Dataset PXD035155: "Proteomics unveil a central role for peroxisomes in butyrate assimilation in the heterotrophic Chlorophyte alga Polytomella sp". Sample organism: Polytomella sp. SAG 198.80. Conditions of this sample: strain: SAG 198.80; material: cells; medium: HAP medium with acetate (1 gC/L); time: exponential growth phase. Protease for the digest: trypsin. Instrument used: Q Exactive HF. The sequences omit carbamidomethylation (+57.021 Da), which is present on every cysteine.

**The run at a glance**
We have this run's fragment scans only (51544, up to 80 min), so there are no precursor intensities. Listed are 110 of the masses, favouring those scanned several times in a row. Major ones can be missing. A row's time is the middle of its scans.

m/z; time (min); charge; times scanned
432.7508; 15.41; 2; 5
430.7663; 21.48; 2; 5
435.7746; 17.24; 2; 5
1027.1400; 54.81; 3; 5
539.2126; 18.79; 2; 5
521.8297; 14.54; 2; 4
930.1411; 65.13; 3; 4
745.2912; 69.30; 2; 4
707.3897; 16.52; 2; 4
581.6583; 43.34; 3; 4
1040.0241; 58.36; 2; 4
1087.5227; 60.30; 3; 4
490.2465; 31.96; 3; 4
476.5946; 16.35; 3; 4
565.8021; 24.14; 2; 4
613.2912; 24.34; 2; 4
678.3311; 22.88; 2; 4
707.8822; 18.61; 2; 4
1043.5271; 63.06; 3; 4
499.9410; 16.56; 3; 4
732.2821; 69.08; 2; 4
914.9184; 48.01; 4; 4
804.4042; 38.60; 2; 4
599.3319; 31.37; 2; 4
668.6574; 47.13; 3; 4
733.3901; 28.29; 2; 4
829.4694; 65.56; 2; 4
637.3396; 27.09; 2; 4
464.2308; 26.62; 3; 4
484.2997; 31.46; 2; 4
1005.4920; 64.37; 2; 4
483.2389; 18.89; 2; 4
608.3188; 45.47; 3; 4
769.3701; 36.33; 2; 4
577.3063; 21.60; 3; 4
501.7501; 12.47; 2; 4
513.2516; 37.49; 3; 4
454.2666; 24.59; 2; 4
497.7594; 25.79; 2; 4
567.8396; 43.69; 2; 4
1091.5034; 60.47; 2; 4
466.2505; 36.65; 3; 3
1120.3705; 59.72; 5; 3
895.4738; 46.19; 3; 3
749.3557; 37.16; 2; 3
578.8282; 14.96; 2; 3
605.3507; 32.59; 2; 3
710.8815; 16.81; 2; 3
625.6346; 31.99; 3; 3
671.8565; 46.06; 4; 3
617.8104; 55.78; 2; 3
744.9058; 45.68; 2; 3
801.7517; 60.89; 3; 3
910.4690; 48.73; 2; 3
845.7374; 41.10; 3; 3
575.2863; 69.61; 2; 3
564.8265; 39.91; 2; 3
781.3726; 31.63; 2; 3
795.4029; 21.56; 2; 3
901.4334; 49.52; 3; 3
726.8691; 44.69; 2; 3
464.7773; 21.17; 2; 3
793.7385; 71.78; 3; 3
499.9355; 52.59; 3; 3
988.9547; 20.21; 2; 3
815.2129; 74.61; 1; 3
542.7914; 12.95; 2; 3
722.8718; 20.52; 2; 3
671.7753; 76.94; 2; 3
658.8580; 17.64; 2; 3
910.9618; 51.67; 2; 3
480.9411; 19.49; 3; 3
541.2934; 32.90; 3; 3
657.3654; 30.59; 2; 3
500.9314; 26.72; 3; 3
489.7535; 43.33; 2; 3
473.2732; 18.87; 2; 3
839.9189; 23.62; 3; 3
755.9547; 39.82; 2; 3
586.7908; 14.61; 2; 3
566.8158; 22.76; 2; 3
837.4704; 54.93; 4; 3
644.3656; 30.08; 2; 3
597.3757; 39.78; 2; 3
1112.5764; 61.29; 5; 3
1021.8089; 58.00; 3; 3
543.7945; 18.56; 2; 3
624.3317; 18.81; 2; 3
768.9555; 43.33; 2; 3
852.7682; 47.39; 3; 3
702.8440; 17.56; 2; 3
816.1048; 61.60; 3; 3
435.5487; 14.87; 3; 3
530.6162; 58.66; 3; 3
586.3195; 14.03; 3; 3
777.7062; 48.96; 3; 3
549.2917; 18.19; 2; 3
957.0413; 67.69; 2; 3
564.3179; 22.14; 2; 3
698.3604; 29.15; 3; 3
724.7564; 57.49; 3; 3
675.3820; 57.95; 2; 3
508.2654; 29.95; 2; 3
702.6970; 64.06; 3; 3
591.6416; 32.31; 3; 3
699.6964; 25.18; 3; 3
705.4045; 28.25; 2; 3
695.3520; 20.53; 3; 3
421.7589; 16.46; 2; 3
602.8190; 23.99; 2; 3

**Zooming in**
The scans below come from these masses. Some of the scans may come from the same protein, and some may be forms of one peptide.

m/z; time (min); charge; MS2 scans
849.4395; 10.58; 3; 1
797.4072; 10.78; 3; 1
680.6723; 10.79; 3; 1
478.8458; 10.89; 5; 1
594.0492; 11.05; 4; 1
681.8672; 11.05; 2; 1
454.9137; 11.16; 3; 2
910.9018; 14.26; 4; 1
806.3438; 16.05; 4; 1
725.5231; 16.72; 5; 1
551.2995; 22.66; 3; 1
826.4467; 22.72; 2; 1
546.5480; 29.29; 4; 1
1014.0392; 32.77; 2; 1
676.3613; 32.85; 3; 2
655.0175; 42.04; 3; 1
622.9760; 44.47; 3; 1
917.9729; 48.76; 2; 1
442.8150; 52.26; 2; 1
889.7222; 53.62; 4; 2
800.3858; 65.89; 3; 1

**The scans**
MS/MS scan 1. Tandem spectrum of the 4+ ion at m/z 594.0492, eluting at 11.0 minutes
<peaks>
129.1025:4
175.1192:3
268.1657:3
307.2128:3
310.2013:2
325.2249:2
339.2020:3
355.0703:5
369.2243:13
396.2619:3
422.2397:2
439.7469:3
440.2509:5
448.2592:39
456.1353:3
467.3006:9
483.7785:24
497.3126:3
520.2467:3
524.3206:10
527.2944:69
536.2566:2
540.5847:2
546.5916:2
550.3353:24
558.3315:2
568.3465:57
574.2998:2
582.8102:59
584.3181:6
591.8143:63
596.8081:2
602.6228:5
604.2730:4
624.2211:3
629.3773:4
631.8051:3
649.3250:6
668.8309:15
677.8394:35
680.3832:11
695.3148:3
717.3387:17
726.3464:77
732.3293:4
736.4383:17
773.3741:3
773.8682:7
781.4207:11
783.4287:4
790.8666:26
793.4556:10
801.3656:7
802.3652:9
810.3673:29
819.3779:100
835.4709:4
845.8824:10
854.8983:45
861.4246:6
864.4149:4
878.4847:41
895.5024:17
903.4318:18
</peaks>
Best candidate: KPVAATPAGEN[Ammonia-loss]GDESAPTTARPPR (confidence 75%)
Annotated peaks: 175.1192 y1; 268.1657 internal-PVA; 307.2128 b3-H2O; 325.2249 b3; 339.2020 internal-PVAA; 369.2243 y3; 396.2619 b4; 439.7469 y8-NH3^2; 440.2509 internal-PVAAT; 448.2592 y8^2; 467.3006 b5; 483.7785 y9^2; 527.2944 y10^2; 546.5916 y16^3; 550.3353 b6-H2O; 568.3465 b6; 582.8102 y11-H2O^2; 591.8143 y11^2; 602.6228 y18^3; 649.3250 y12^2; 668.8309 y13-H2O^2; 677.8394 y13^2; 680.3832 y6-NH3; 695.3148 b15-H2O^2; 717.3387 y14-H2O^2; 726.3464 y14^2; 736.4383 b8; 781.4207 y7-NH3; 790.8666 y15^2; 793.4556 b9; 810.3673 y16-H2O^2; 819.3779 y16^2; 845.8824 y17-H2O^2; 854.8983 y17^2; 878.4847 y8-NH3; 895.5024 y8; 903.4318 y18^2

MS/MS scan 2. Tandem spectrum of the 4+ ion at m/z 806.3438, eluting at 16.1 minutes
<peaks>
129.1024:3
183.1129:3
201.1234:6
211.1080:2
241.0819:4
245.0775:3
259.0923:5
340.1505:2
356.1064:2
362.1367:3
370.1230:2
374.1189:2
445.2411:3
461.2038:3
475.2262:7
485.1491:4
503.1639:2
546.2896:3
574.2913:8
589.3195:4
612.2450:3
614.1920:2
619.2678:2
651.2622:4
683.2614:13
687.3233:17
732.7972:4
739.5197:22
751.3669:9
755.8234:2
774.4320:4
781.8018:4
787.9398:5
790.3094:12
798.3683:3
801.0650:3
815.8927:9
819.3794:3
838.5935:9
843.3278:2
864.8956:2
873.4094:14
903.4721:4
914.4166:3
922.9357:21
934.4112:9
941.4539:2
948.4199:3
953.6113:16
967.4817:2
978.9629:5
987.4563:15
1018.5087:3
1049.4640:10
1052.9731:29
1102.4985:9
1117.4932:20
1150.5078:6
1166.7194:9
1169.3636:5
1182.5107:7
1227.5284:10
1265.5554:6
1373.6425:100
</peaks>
Best candidate: EVEEEDEEEMEVDEKPEEDEGKIEEAK (confidence 90%)
Annotated peaks: 129.1024 y1-H2O; 201.1234 a2; 211.1080 b2-H2O; 241.0819 internal-EE-H2O; 245.0775 internal-ED; 259.0923 internal-EE; 340.1505 b3-H2O; 356.1064 internal-EED-H2O; 374.1189 internal-EED; 589.3195 y5; 687.3233 y12^2; 751.3669 y13^2; 774.4320 y7; 815.8927 y14^2; 864.8956 y15-NH3^2; 873.4094 y15^2; 903.4721 y8; 914.4166 y16-NH3^2; 922.9357 y16^2; 978.9629 y17-NH3^2; 987.4563 y17^2; 1018.5087 y9; 1052.9731 y18^2; 1117.4932 y19^2; 1373.6425 y12

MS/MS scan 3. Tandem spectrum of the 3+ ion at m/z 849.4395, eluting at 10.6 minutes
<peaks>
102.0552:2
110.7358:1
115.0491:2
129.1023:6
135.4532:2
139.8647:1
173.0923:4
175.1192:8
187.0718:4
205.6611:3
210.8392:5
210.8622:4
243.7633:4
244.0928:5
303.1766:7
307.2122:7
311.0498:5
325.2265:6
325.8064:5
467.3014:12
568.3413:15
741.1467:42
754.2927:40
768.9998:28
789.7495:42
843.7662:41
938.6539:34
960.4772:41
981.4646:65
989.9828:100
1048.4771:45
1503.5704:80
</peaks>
Best candidate: KPVAATPAGENGDESAPTTARPPRR (confidence 60%)
Annotated peaks: 102.0552 imm. E; 175.1192 y1; 307.2122 b3-H2O; 325.2265 b3; 467.3014 b5; 568.3413 b6; 843.7662 prec-NH3^3; 981.4646 y19-NH3^2; 989.9828 y19^2

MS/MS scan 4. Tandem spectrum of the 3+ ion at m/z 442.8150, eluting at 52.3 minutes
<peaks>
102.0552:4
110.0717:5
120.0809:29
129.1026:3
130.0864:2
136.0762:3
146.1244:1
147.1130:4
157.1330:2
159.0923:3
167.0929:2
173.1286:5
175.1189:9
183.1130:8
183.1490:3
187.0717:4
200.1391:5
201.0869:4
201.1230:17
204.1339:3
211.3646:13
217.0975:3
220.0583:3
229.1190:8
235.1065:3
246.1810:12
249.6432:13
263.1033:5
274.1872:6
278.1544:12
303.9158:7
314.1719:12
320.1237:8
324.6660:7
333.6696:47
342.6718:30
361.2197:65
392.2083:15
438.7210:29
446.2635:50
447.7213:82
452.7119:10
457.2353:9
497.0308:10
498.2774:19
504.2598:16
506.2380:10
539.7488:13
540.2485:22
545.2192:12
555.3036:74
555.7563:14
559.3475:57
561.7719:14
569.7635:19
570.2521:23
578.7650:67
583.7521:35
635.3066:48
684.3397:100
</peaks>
Best candidate: not identified

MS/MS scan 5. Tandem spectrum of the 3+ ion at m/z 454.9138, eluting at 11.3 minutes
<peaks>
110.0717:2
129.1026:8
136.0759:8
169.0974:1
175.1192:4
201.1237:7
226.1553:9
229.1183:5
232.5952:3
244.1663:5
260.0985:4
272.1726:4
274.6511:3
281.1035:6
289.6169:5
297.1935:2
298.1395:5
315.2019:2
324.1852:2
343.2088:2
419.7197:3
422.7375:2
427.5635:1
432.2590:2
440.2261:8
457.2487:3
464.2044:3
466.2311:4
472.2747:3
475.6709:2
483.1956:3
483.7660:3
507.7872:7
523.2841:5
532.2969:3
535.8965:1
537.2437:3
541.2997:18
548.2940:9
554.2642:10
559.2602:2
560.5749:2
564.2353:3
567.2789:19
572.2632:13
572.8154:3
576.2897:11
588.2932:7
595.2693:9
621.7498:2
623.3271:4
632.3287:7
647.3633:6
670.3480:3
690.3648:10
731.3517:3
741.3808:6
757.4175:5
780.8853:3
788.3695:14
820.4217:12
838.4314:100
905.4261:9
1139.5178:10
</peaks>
Best candidate: VEAPKPAEPEAPK (confidence 99%)
Annotated peaks: 129.1026 y1-H2O; 169.0974 internal-AP; 201.1237 a2; 226.1553 y2-H2O; 229.1183 b2; 244.1663 y2; 297.1935 y3-H2O; 298.1395 internal-EAP; 315.2019 y3; 419.7197 y8^2; 483.7660 y9^2; 523.2841 y5-H2O; 532.2969 y10^2; 541.2997 y5; 595.2693 internal-PAEPEA; 623.3271 y12-H2O^2; 632.3287 y12^2; 670.3480 y6; 741.3808 y7; 820.4217 y8-H2O; 838.4314 y8

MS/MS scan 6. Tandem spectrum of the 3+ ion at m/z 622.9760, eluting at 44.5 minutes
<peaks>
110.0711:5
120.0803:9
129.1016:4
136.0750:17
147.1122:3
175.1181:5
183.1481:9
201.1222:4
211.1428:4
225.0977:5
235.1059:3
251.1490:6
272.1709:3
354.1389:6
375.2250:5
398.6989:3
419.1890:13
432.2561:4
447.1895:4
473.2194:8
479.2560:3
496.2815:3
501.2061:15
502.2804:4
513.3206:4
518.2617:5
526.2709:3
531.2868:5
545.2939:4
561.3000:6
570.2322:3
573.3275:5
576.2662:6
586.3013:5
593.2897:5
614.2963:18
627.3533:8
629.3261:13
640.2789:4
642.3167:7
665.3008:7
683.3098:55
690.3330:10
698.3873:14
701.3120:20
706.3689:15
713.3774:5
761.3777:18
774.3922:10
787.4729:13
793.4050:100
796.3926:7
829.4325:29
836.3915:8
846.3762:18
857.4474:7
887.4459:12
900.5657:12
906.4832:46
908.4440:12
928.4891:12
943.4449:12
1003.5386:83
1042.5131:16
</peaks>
Best candidate: HSEFISYPISLW[Dioxidation]VEK (confidence 90%)
Annotated peaks: 110.0711 imm. H; 120.0803 imm. F; 129.1016 y1-H2O; 136.0750 imm. Y; 147.1122 y1; 183.1481 internal-PI-CO; 201.1222 internal-IS; 211.1428 internal-PI; 225.0977 b2; 354.1389 b3; 375.2250 y3; 419.1890 internal-SLW[Dioxidation]; 501.2061 b4; 502.2804 y8^2; 518.2617 internal-SLW[Dioxidation]V; 576.2662 y4-NH3; 593.2897 y4; 614.2963 b5; 629.3261 internal-PISLW[Dioxidation]; 683.3098 b6-H2O; 701.3120 b6; 706.3689 y5; 793.4050 y6; 796.3926 b13^2; 846.3762 b7-H2O; 906.4832 y7; 943.4449 b8-H2O; 1003.5386 y8

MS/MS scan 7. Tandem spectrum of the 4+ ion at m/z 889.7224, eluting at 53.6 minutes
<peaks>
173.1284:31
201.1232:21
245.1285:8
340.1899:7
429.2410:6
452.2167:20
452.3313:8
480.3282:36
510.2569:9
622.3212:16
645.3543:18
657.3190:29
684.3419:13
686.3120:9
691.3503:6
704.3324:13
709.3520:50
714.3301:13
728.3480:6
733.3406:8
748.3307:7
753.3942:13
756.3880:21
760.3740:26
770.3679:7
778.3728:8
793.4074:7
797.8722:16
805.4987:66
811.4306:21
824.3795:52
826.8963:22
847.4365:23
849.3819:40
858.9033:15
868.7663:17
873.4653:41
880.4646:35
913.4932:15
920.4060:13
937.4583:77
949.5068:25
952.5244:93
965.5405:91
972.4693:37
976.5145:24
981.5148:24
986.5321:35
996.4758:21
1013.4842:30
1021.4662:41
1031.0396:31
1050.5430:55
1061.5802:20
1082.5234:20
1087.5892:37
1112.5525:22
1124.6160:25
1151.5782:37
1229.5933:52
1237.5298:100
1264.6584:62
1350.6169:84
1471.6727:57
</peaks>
Best candidate: SLLDSNPELYIHIVPNKAEGTLTLIDSGIGM[Oxidation]TK (confidence 90%)
Annotated peaks: 173.1284 a2; 201.1232 b2; 429.2410 b4; 452.2167 y4; 622.3212 y6; 645.3543 b17^3; 691.3503 y7-H2O; 709.3520 y7; 753.3942 internal-PELYIH; 824.3795 y8; 873.4653 y9-CH4SO; 937.4583 y9; 949.5068 y19-CH4SO^2; 981.5148 y19^2; 1031.0396 y20^2; 1050.5430 y10; 1087.5892 y21^2; 1151.5782 y11; 1264.6584 y12

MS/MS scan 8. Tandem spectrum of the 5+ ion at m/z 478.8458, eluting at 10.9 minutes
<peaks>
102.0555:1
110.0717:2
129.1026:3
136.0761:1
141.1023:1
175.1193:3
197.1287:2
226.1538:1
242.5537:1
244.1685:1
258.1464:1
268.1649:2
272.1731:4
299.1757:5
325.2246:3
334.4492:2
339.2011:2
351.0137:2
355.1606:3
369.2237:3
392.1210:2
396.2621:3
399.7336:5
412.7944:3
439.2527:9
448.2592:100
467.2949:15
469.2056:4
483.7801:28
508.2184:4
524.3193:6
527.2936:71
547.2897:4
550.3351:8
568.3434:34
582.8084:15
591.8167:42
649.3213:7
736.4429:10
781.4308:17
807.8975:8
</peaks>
Best candidate: KPVAATPAGENGDESAPTTARPPR (confidence 99%)
Annotated peaks: 102.0555 imm. E; 175.1193 y1; 197.1287 internal-PV; 226.1538 b2; 268.1649 internal-PVA; 272.1731 y2; 299.1757 y8^3; 325.2246 b3; 339.2011 internal-PVAA; 355.1606 internal-PAGE; 369.2237 y3; 396.2621 b4; 399.7336 y7^2; 439.2527 y8-H2O^2; 448.2592 y8^2; 467.2949 b5; 469.2056 internal-PAGEN; 483.7801 y9^2; 527.2936 y10^2; 547.2897 b12^2; 550.3351 b6-H2O; 568.3434 b6; 582.8084 y11-H2O^2; 591.8167 y11^2; 649.3213 y12^2; 736.4429 b8; 781.4308 y7-NH3

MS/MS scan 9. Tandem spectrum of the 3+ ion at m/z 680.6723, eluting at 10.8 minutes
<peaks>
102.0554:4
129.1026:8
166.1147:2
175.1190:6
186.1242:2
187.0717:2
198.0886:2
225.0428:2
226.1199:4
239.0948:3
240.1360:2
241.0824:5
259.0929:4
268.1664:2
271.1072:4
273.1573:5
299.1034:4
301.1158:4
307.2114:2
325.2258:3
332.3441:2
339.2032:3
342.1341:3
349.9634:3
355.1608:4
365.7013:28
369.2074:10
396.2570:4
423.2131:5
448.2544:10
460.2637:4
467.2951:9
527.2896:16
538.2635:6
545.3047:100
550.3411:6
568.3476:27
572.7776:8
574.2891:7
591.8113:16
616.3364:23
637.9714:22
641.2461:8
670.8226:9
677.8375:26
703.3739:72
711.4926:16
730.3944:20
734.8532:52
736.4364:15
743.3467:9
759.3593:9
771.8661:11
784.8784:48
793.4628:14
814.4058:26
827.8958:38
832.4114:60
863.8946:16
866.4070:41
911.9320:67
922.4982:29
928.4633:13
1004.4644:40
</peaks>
Relative to scan 8, the neutral mass is about 350.20 Da lighter. Shared peaks include that scan's b3, b4, b5, b6, b8 and y1. Shifted by that mass, divided by the ion's charge: scan 8's y8^2 to 273.1573 (y5^2 here).
Best candidate: KPVAATPAGENGDESAPTTAR (confidence 99%)
Annotated peaks: 102.0554 imm. E; 175.1190 y1; 187.0717 internal-GE; 226.1199 internal-PAG; 268.1664 internal-PVA; 273.1573 y5^2; 301.1158 internal-GEN; 307.2114 b3-H2O; 325.2258 b3; 339.2032 internal-PVAA; 355.1608 internal-PAGE; 396.2570 b4; 448.2544 y4; 467.2951 b5; 527.2896 y5-H2O; 545.3047 y5; 550.3411 b6-H2O; 568.3476 b6; 616.3364 y6; 637.9714 y20^3; 703.3739 y7; 736.4364 b8; 793.4628 b9; 814.4058 y8-H2O; 832.4114 y8; 922.4982 b10; 1004.4644 y10

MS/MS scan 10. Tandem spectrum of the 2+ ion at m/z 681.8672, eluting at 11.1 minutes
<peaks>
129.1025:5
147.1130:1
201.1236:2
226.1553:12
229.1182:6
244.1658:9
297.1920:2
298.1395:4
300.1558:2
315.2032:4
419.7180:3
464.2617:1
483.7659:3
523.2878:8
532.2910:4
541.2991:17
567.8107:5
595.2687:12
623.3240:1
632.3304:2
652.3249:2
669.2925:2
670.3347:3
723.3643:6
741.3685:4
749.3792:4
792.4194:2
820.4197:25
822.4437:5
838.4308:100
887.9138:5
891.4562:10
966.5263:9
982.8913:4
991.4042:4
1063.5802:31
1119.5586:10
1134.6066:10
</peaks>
Same neutral mass as scan 5, in a different charge state and at about the same time. The peaks in common include that scan's y5, y6, y7, y8, y8^2, y9^2, y10^2 and y12^2.
Best candidate: VEAPKPAEPEAPK (confidence 99%)
Annotated peaks: 129.1025 y1-H2O; 147.1130 y1; 201.1236 a2; 226.1553 y2-H2O; 229.1182 b2; 244.1658 y2; 297.1920 y3-H2O; 298.1395 internal-EAP; 300.1558 b3; 315.2032 y3; 419.7180 y8^2; 483.7659 y9^2; 523.2878 y5-H2O; 532.2910 y10^2; 541.2991 y5; 567.8107 y11^2; 595.2687 internal-PAEPEA; 623.3240 y12-H2O^2; 632.3304 y12^2; 652.3249 y6-H2O; 670.3347 y6; 723.3643 y7-H2O; 741.3685 y7; 820.4197 y8-H2O; 822.4437 b8; 838.4308 y8; 966.5263 y9; 1063.5802 y10; 1119.5586 b11; 1134.6066 y11

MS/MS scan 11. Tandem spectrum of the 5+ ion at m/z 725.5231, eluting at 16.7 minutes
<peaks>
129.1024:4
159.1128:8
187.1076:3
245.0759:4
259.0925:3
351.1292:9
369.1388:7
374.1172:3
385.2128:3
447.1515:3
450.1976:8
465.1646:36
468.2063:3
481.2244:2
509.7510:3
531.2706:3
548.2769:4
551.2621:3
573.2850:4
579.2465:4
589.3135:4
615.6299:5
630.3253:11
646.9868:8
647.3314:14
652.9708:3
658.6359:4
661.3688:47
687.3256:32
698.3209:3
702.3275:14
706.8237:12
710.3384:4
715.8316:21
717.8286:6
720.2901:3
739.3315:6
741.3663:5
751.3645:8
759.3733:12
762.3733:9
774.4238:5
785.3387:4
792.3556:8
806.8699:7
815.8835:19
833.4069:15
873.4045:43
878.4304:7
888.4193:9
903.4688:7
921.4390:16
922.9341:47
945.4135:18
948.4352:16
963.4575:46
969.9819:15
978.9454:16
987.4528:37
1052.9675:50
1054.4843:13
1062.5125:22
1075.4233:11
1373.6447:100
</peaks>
Relative to scan 2, this peptide measures about 401.23 Da heavier. The peaks in common include that scan's y12, y12^2, y13^2, y14^2, y15^2, y16^2, y17^2 and y18^2.
Best candidate: SVSKEVEEEDEEEMEVDEKPEEDEGKIEEAK (confidence 99%)
Annotated peaks: 129.1024 y1-H2O; 159.1128 a2; 187.1076 b2; 245.0759 internal-ED; 374.1172 internal-EED; 509.7510 y9^2; 531.2706 b5; 589.3135 y5; 615.6299 y16^3; 658.6359 y17^3; 687.3256 y12^2; 702.3275 y18^3; 741.3663 b7-H2O; 751.3645 y13^2; 759.3733 b7; 774.4238 y7; 806.8699 y14-H2O^2; 815.8835 y14^2; 873.4045 y15^2; 888.4193 b8; 903.4688 y8; 922.9341 y16^2; 978.9454 y17-NH3^2; 987.4528 y17^2; 1052.9675 y18^2; 1373.6447 y12

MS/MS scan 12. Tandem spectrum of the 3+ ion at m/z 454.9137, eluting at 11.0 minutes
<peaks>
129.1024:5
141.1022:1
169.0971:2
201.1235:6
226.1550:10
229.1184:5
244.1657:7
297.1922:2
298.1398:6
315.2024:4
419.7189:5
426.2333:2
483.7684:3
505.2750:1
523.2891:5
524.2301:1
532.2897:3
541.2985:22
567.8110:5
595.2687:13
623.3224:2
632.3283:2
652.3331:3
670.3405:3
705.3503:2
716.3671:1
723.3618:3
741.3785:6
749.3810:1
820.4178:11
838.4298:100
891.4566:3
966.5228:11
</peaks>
The same precursor as scan 5 and at about the same time. The peaks in common include scan 5's y5, y6, y7, y8, y8^2, y9^2, y10^2 and y12^2.
Best candidate: VEAPKPAEPEAPK (confidence 99%)
Annotated peaks: 129.1024 y1-H2O; 141.1022 internal-AP-CO; 169.0971 internal-AP; 201.1235 a2; 226.1550 y2-H2O; 229.1184 b2; 244.1657 y2; 297.1922 y3-H2O; 298.1398 internal-EAP; 315.2024 y3; 419.7189 y8^2; 426.2333 y4-H2O; 483.7684 y9^2; 523.2891 y5-H2O; 532.2897 y10^2; 541.2985 y5; 567.8110 y11^2; 595.2687 internal-PAEPEA; 623.3224 y12-H2O^2; 632.3283 y12^2; 652.3331 y6-H2O; 670.3405 y6; 723.3618 y7-H2O; 741.3785 y7; 820.4178 y8-H2O; 838.4298 y8; 966.5228 y9

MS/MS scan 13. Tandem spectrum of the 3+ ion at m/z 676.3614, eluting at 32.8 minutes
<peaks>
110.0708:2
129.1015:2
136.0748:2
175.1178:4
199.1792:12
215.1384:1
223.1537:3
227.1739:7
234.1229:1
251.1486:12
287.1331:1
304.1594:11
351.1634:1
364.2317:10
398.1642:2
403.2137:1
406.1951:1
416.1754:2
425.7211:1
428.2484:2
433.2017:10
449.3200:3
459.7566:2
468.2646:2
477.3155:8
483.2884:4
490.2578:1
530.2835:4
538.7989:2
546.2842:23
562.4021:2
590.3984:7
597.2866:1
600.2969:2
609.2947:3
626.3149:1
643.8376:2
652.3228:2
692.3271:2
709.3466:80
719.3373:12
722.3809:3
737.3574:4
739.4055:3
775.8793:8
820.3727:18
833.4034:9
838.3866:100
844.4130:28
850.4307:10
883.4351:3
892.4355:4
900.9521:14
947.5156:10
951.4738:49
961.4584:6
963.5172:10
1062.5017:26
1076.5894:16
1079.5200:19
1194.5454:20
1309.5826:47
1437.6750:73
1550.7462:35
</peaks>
Best candidate: IILHLKDDQLEYLEER (confidence 99%)
Annotated peaks: 110.0708 imm. H; 136.0748 imm. Y; 175.1178 y1; 199.1792 a2; 223.1537 internal-LH-CO; 227.1739 b2; 251.1486 internal-LH; 287.1331 y2-NH3; 304.1594 y2; 364.2317 internal-ILH; 406.1951 internal-LEY; 416.1754 y3-NH3; 433.2017 y3; 449.3200 a4; 477.3155 b4; 538.7989 b9^2; 546.2842 y4; 562.4021 a5; 590.3984 b5; 692.3271 y5-NH3; 709.3466 y5; 719.3373 y11^2; 775.8793 y12^2; 820.3727 y6-H2O; 838.3866 y6; 844.4130 y13^2; 892.4355 y14-NH3^2; 900.9521 y14^2; 951.4738 y7; 1062.5017 y8-NH3; 1079.5200 y8; 1194.5454 y9; 1309.5826 y10; 1437.6750 y11; 1550.7462 y12

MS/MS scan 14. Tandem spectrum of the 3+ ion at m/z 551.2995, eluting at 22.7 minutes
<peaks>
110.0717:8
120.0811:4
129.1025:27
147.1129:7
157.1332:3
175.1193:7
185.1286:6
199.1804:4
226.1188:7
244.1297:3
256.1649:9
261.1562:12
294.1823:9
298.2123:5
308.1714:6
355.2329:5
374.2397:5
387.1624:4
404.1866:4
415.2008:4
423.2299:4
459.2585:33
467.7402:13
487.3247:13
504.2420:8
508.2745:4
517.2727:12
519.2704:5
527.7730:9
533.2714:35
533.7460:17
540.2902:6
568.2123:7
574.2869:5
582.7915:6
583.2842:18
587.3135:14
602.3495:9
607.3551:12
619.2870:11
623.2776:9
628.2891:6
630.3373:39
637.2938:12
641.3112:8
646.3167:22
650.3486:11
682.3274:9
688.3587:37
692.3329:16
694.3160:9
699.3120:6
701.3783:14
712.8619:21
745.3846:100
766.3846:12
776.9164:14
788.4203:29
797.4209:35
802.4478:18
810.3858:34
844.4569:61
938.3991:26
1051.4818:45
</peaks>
Best candidate: VKEIQHEWDLLNK (confidence 99%)
Annotated peaks: 110.0717 imm. H; 129.1025 y1-H2O; 147.1129 y1; 244.1297 y2-NH3; 261.1562 y2; 374.2397 y3; 487.3247 y4; 527.7730 y8^2; 574.2869 b9-H2O^2; 582.7915 y9-H2O^2; 583.2842 b9^2; 602.3495 y5; 712.8619 y11^2; 776.9164 y12^2; 788.4203 y6

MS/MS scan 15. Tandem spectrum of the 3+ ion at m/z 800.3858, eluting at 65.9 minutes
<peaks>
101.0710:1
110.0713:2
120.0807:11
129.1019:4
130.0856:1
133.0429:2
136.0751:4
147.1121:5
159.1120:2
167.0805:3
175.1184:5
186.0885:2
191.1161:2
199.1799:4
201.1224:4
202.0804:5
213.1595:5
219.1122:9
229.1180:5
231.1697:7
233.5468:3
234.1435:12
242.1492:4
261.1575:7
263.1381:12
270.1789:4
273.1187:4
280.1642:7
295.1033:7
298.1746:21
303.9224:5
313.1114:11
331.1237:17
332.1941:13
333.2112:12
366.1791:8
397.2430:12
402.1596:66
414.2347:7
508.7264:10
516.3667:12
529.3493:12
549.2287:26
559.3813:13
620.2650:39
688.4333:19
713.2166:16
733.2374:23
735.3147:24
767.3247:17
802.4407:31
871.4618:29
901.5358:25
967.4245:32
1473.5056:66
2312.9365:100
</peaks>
Best candidate: [Acetyl]-SSNAFAFLVDDCENVELLVSK (confidence 99%)
Annotated peaks: 120.0807 imm. F; 129.1019 y1-H2O; 130.0856 y1-NH3; 133.0429 imm. C(cam); 147.1121 y1; 234.1435 y2; 273.1187 internal-SNA; 313.1114 b3-H2O; 331.1237 b3; 332.1941 internal-AFL; 333.2112 y3; 366.1791 internal-FAF; 402.1596 b4; 549.2287 b5; 559.3813 y5; 620.2650 b6; 767.3247 b7; 901.5358 y8

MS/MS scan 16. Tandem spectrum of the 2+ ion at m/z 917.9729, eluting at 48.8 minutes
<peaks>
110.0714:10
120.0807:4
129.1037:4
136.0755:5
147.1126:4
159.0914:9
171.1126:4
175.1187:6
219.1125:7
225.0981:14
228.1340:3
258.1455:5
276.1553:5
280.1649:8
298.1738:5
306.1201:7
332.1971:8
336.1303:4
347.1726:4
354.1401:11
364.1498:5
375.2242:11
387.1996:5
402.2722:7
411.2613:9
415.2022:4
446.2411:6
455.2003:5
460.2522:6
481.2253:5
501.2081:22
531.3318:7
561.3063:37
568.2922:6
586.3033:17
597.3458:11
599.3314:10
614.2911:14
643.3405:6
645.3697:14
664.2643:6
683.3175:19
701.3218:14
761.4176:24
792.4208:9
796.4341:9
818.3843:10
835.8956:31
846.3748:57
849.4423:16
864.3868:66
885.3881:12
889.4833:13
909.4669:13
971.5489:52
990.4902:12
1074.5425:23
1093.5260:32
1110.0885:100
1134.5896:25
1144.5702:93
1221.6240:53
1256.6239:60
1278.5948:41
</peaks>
Against scan 6, the neutral mass is about 31.97 Da lighter. The peaks in common include that scan's b2, b3, b4, b5, b6, y1 and y3. Shifted by that mass: that scan's y4 to 561.3063, y6 to 761.4176, y8 to 971.5489.
Best candidate: HSEFISYPISLWVEK (confidence 99%)
Annotated peaks: 110.0714 imm. H; 120.0807 imm. F; 129.1037 y1-H2O; 136.0755 imm. Y; 147.1126 y1; 159.0914 imm. W; 225.0981 b2; 258.1455 y2-H2O; 276.1553 y2; 280.1649 internal-PIS-H2O; 298.1738 internal-PIS; 336.1303 b3-H2O; 354.1401 b3; 364.1498 internal-SEF; 375.2242 y3; 387.1996 internal-SLW; 411.2613 internal-PISL; 481.2253 b8^2; 501.2081 b4; 561.3063 y4; 614.2911 b5; 683.3175 b6-H2O; 701.3218 b6; 761.4176 y6; 846.3748 b7-H2O; 849.4423 y14^2; 864.3868 b7; 971.5489 y8; 1256.6239 b11-H2O

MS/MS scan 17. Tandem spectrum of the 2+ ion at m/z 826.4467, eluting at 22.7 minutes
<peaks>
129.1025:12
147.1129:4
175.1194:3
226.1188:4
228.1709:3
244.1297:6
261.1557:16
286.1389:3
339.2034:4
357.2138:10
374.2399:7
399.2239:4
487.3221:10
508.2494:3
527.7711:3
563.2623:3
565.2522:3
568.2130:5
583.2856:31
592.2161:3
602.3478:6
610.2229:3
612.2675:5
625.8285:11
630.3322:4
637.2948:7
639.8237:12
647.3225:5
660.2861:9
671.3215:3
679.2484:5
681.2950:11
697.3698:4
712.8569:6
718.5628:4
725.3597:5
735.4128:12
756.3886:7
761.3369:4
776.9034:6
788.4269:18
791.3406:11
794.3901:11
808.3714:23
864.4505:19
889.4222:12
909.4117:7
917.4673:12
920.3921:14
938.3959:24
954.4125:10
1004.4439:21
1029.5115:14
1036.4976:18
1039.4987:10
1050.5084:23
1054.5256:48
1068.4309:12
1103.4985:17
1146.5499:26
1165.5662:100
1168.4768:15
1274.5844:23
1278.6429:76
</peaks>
Same neutral mass as scan 14, at another charge and at about the same time. Shared peaks include that scan's y2, y3, y4, y5, y6, y8^2, y11^2 and y12^2.
Best candidate: VKEIQHEWDLLNK (confidence 99%)
Annotated peaks: 129.1025 y1-H2O; 147.1129 y1; 228.1709 b2; 244.1297 y2-NH3; 261.1557 y2; 339.2034 b3-H2O; 357.2138 b3; 374.2399 y3; 487.3221 y4; 508.2494 internal-EIQH; 527.7711 y8^2; 568.2130 internal-HEWD; 583.2856 b9^2; 602.3478 y5; 639.8237 b10^2; 712.8569 y11^2; 735.4128 b6; 776.9034 y12^2; 788.4269 y6; 864.4505 b7; 917.4673 y7; 1054.5256 y8; 1165.5662 b9; 1278.6429 b10

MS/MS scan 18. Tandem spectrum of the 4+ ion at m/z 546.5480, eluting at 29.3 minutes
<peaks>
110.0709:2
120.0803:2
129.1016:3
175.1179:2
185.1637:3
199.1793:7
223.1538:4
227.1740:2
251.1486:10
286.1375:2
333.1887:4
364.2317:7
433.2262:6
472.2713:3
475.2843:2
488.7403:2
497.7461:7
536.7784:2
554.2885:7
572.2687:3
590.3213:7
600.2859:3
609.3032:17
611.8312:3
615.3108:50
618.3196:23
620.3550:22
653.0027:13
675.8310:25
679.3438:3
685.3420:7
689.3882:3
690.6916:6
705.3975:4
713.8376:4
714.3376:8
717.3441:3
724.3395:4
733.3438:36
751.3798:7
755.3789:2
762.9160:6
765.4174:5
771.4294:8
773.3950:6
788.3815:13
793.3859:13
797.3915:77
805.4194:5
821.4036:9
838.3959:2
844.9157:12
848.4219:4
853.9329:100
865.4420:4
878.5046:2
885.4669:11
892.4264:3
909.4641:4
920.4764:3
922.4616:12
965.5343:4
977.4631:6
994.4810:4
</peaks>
Relative to scan 13, the neutral mass is about 156.10 Da heavier. Shared peaks include scan 13's b2 and y1. Moved by the same mass, divided by the ion's charge: scan 13's y5 to 865.4420 (y6 here), y6 to 994.4810 (y7 here), y11^2 to 797.3915 (y12^2 here), y12^2 to 853.9329 (y13^2 here), y13^2 to 922.4616 (y14^2 here).
Best candidate: IILHLKDDQLEYLEERR (confidence 99%)
Annotated peaks: 110.0709 imm. H; 175.1179 y1; 199.1793 a2; 223.1538 internal-LH-CO; 227.1740 b2; 251.1486 internal-LH; 364.2317 internal-ILH; 433.2262 y6^2; 488.7403 y7-H2O^2; 497.7461 y7^2; 554.2885 y8^2; 572.2687 y4-NH3; 615.3108 y14^3; 618.3196 y9^2; 653.0027 y15^3; 675.8310 y10^2; 724.3395 y11-H2O^2; 733.3438 y11^2; 788.3815 y12-H2O^2; 797.3915 y12^2; 848.4219 y6-NH3; 853.9329 y13^2; 865.4420 y6; 922.4616 y14^2; 977.4631 y7-NH3; 994.4810 y7

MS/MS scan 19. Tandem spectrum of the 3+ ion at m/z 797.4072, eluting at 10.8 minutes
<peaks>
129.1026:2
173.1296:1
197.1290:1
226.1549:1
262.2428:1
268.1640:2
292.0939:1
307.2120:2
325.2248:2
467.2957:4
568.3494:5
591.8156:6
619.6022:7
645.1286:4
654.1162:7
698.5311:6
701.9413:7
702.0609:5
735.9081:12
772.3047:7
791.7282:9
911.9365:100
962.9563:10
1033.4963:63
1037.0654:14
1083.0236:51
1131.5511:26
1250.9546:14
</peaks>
The same neutral mass as scan 8, at another charge and at about the same time. Shared peaks include that scan's b2, b3, b5, b6 and y11^2.
Best candidate: KPVAATPAGENGDESAPTTARPPR (confidence 90%)
Annotated peaks: 197.1290 internal-PV; 226.1549 b2; 268.1640 internal-PVA; 307.2120 b3-H2O; 325.2248 b3; 467.2957 b5; 568.3494 b6; 591.8156 y11^2; 791.7282 prec-NH3^3; 911.9365 y18^2; 1033.4963 y21^2; 1083.0236 y22^2; 1131.5511 y23^2

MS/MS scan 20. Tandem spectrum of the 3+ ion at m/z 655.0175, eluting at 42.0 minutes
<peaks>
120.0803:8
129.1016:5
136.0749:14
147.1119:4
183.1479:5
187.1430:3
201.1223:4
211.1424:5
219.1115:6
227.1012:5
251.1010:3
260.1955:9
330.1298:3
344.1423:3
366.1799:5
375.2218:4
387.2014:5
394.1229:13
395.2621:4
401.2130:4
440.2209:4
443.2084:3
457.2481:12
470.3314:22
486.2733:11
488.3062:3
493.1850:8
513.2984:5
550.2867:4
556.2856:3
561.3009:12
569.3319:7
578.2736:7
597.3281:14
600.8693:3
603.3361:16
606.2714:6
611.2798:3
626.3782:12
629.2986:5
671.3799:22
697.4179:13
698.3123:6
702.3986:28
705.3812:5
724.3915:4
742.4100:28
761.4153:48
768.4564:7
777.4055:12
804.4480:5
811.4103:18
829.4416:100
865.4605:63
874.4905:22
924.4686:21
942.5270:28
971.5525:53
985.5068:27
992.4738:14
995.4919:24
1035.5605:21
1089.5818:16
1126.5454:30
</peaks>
Against scan 16, this peptide measures about 128.10 Da heavier. The peaks in common include that scan's y1, y3, y4, y6 and y8. Shifted by that mass: that scan's b4 to 629.2986 (b5 here), b7 to 992.4738 (b8 here).
Best candidate: KHSEFISYPISLWVEK (confidence 90%)
Annotated peaks: 120.0803 imm. F; 129.1016 y1-H2O; 136.0749 imm. Y; 147.1119 y1; 375.2218 y3; 387.2014 internal-SLW; 486.2733 y8^2; 561.3009 y4; 611.2798 b5-H2O; 629.2986 b5; 761.4153 y6; 811.4103 b7-H2O; 874.4905 y7; 971.5525 y8; 992.4738 b8

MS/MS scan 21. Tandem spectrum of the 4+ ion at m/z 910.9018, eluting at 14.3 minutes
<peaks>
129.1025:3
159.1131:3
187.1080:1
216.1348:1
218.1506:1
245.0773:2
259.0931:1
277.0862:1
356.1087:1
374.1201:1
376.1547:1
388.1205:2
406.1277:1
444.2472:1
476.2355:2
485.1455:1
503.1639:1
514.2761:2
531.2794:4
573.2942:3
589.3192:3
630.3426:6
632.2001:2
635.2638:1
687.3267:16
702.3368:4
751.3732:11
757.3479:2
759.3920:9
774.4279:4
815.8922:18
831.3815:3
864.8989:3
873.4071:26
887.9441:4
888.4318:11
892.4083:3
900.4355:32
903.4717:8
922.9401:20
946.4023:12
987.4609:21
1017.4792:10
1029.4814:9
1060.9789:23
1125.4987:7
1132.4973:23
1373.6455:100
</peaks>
Best candidate: SVSKEVEEEDEEEM[Oxidation]EVDEKPEEDEGKIEEAK as its M+1 isotope (confidence 99%)
Annotated peaks: 129.1025 y1-H2O; 159.1131 a2; 187.1080 b2; 216.1348 internal-SK; 218.1506 y2; 245.0773 internal-ED; 259.0931 internal-EE; 277.0862 internal-EM[Oxidation]; 356.1087 internal-EED-H2O; 374.1201 internal-EED; 376.1547 internal-M[Oxidation]EV; 388.1205 internal-EEM[Oxidation]-H2O; 406.1277 internal-EEM[Oxidation]; 444.2472 internal-VSKE; 476.2355 y4; 503.1639 internal-EEED; 531.2794 b5; 589.3192 y5; 630.3426 b6; 687.3267 y12^2; 751.3732 y13^2; 759.3920 b7; 774.4279 y7; 815.8922 y14^2; 864.8989 y15-NH3^2; 873.4071 y15^2; 888.4318 b8; 903.4717 y8; 922.9401 y16^2; 987.4609 y17^2; 1017.4792 b9; 1060.9789 y18^2; 1125.4987 y19^2; 1132.4973 b10; 1373.6455 y12

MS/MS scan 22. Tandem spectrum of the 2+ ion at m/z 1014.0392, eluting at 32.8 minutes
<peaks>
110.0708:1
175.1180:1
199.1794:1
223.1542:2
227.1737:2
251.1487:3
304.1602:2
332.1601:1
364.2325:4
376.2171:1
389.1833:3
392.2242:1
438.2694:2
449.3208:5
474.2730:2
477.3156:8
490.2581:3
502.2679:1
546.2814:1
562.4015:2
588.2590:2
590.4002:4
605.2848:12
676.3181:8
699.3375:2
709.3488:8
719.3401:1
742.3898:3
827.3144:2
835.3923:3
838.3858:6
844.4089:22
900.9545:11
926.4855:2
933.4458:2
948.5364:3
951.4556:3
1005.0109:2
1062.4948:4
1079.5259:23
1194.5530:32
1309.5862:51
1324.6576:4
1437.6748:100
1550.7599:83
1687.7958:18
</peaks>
Same neutral mass as scan 13, in a different charge state and at about the same time. Shared peaks include scan 13's y8, y9, y10, y11, y11^2, y12, y13^2 and y14^2.
Best candidate: IILHLKDDQLEYLEER (confidence 99%)
Annotated peaks: 110.0708 imm. H; 175.1180 y1; 199.1794 a2; 223.1542 internal-LH-CO; 227.1737 b2; 251.1487 internal-LH; 304.1602 y2; 364.2325 internal-ILH; 449.3208 a4; 477.3156 b4; 546.2814 y4; 562.4015 a5; 590.4002 b5; 709.3488 y5; 719.3401 y11^2; 838.3858 y6; 844.4089 y13^2; 900.9545 y14^2; 933.4458 y7-H2O; 948.5364 b8; 951.4556 y7; 1062.4948 y8-NH3; 1079.5259 y8; 1194.5530 y9; 1309.5862 y10; 1437.6748 y11; 1550.7599 y12; 1687.7958 y13

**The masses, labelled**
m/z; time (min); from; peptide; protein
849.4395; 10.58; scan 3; KPVAATPAGENGDESAPTTARPPRR (uncertain); Hyaluronan/mRNA-binding protein domain-containing protein (A0A7S0YTE5), if the peptide is right
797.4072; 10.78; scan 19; KPVAATPAGENGDESAPTTARPPR; Hyaluronan/mRNA-binding protein domain-containing protein (A0A7S0YTE5)
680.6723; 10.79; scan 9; KPVAATPAGENGDESAPTTAR; Hyaluronan/mRNA-binding protein domain-containing protein (A0A7S0YTE5)
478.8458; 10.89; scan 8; KPVAATPAGENGDESAPTTARPPR; Hyaluronan/mRNA-binding protein domain-containing protein (A0A7S0YTE5)
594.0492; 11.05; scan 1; KPVAATPAGEN[Ammonia-loss]GDESAPTTARPPR (uncertain); Hyaluronan/mRNA-binding protein domain-containing protein (A0A7S0YTE5), if the peptide is right
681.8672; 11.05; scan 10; VEAPKPAEPEAPK; Hyaluronan/mRNA-binding protein domain-containing protein (A0A7S0YTE5)
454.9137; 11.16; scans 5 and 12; VEAPKPAEPEAPK; Hyaluronan/mRNA-binding protein domain-containing protein (A0A7S0YTE5)
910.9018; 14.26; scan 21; SVSKEVEEEDEEEM[Oxidation]EVDEKPEEDEGKIEEAK as its M+1 isotope; Histidine kinase/HSP90-like ATPase domain-containing protein (A0A7S0UNZ3)
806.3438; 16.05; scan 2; EVEEEDEEEMEVDEKPEEDEGKIEEAK; Histidine kinase/HSP90-like ATPase domain-containing protein (A0A7S0UNZ3)
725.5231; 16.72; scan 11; SVSKEVEEEDEEEMEVDEKPEEDEGKIEEAK; Histidine kinase/HSP90-like ATPase domain-containing protein (A0A7S0UNZ3)
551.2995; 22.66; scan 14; VKEIQHEWDLLNK; Histidine kinase/HSP90-like ATPase domain-containing protein (A0A7S0UNZ3)
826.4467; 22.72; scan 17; VKEIQHEWDLLNK; Histidine kinase/HSP90-like ATPase domain-containing protein (A0A7S0UNZ3)
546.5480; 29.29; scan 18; IILHLKDDQLEYLEERR; Histidine kinase/HSP90-like ATPase domain-containing protein (A0A7S0UNZ3)
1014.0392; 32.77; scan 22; IILHLKDDQLEYLEER; Histidine kinase/HSP90-like ATPase domain-containing protein (A0A7S0UNZ3)
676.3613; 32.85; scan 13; IILHLKDDQLEYLEER; Histidine kinase/HSP90-like ATPase domain-containing protein (A0A7S0UNZ3)
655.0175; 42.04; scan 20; KHSEFISYPISLWVEK; Histidine kinase/HSP90-like ATPase domain-containing protein (A0A7S0UNZ3)
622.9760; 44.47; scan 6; HSEFISYPISLW[Dioxidation]VEK; Histidine kinase/HSP90-like ATPase domain-containing protein (A0A7S0UNZ3)
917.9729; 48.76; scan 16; HSEFISYPISLWVEK; Histidine kinase/HSP90-like ATPase domain-containing protein (A0A7S0UNZ3)
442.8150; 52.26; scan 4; unlabelled; -
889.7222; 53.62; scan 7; SLLDSNPELYIHIVPNKAEGTLTLIDSGIGM[Oxidation]TK; Histidine kinase/HSP90-like ATPase domain-containing protein (A0A7S0UNZ3)
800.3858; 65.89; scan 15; [Acetyl]-SSNAFAFLVDDCENVELLVSK; Hyaluronan/mRNA-binding protein domain-containing protein (A0A7S0YTE5)

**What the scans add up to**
- Scans 2, 6, 7, 11, 13, 14, 16, 17, 18, 20, 21 and 22: 8 peptides of Histidine kinase/HSP90-like ATPase domain-containing protein (PPAR00522_LOCUS4346, A0A7S0UNZ3, Polytomella parva). These scans cover residues 55-87, 174-190, 197-243 and 256-268 of its 274 residues.
- Scans 5, 8, 9, 10, 12, 15 and 19: 4 peptides of Hyaluronan/mRNA-binding protein domain-containing protein (PPAR00522_LOCUS22063, A0A7S0YTE5, Polytomella parva). These scans cover residues 2-22, 32-44 and 90-113 of its 187 residues. Scans 1 and 3 may belong here too.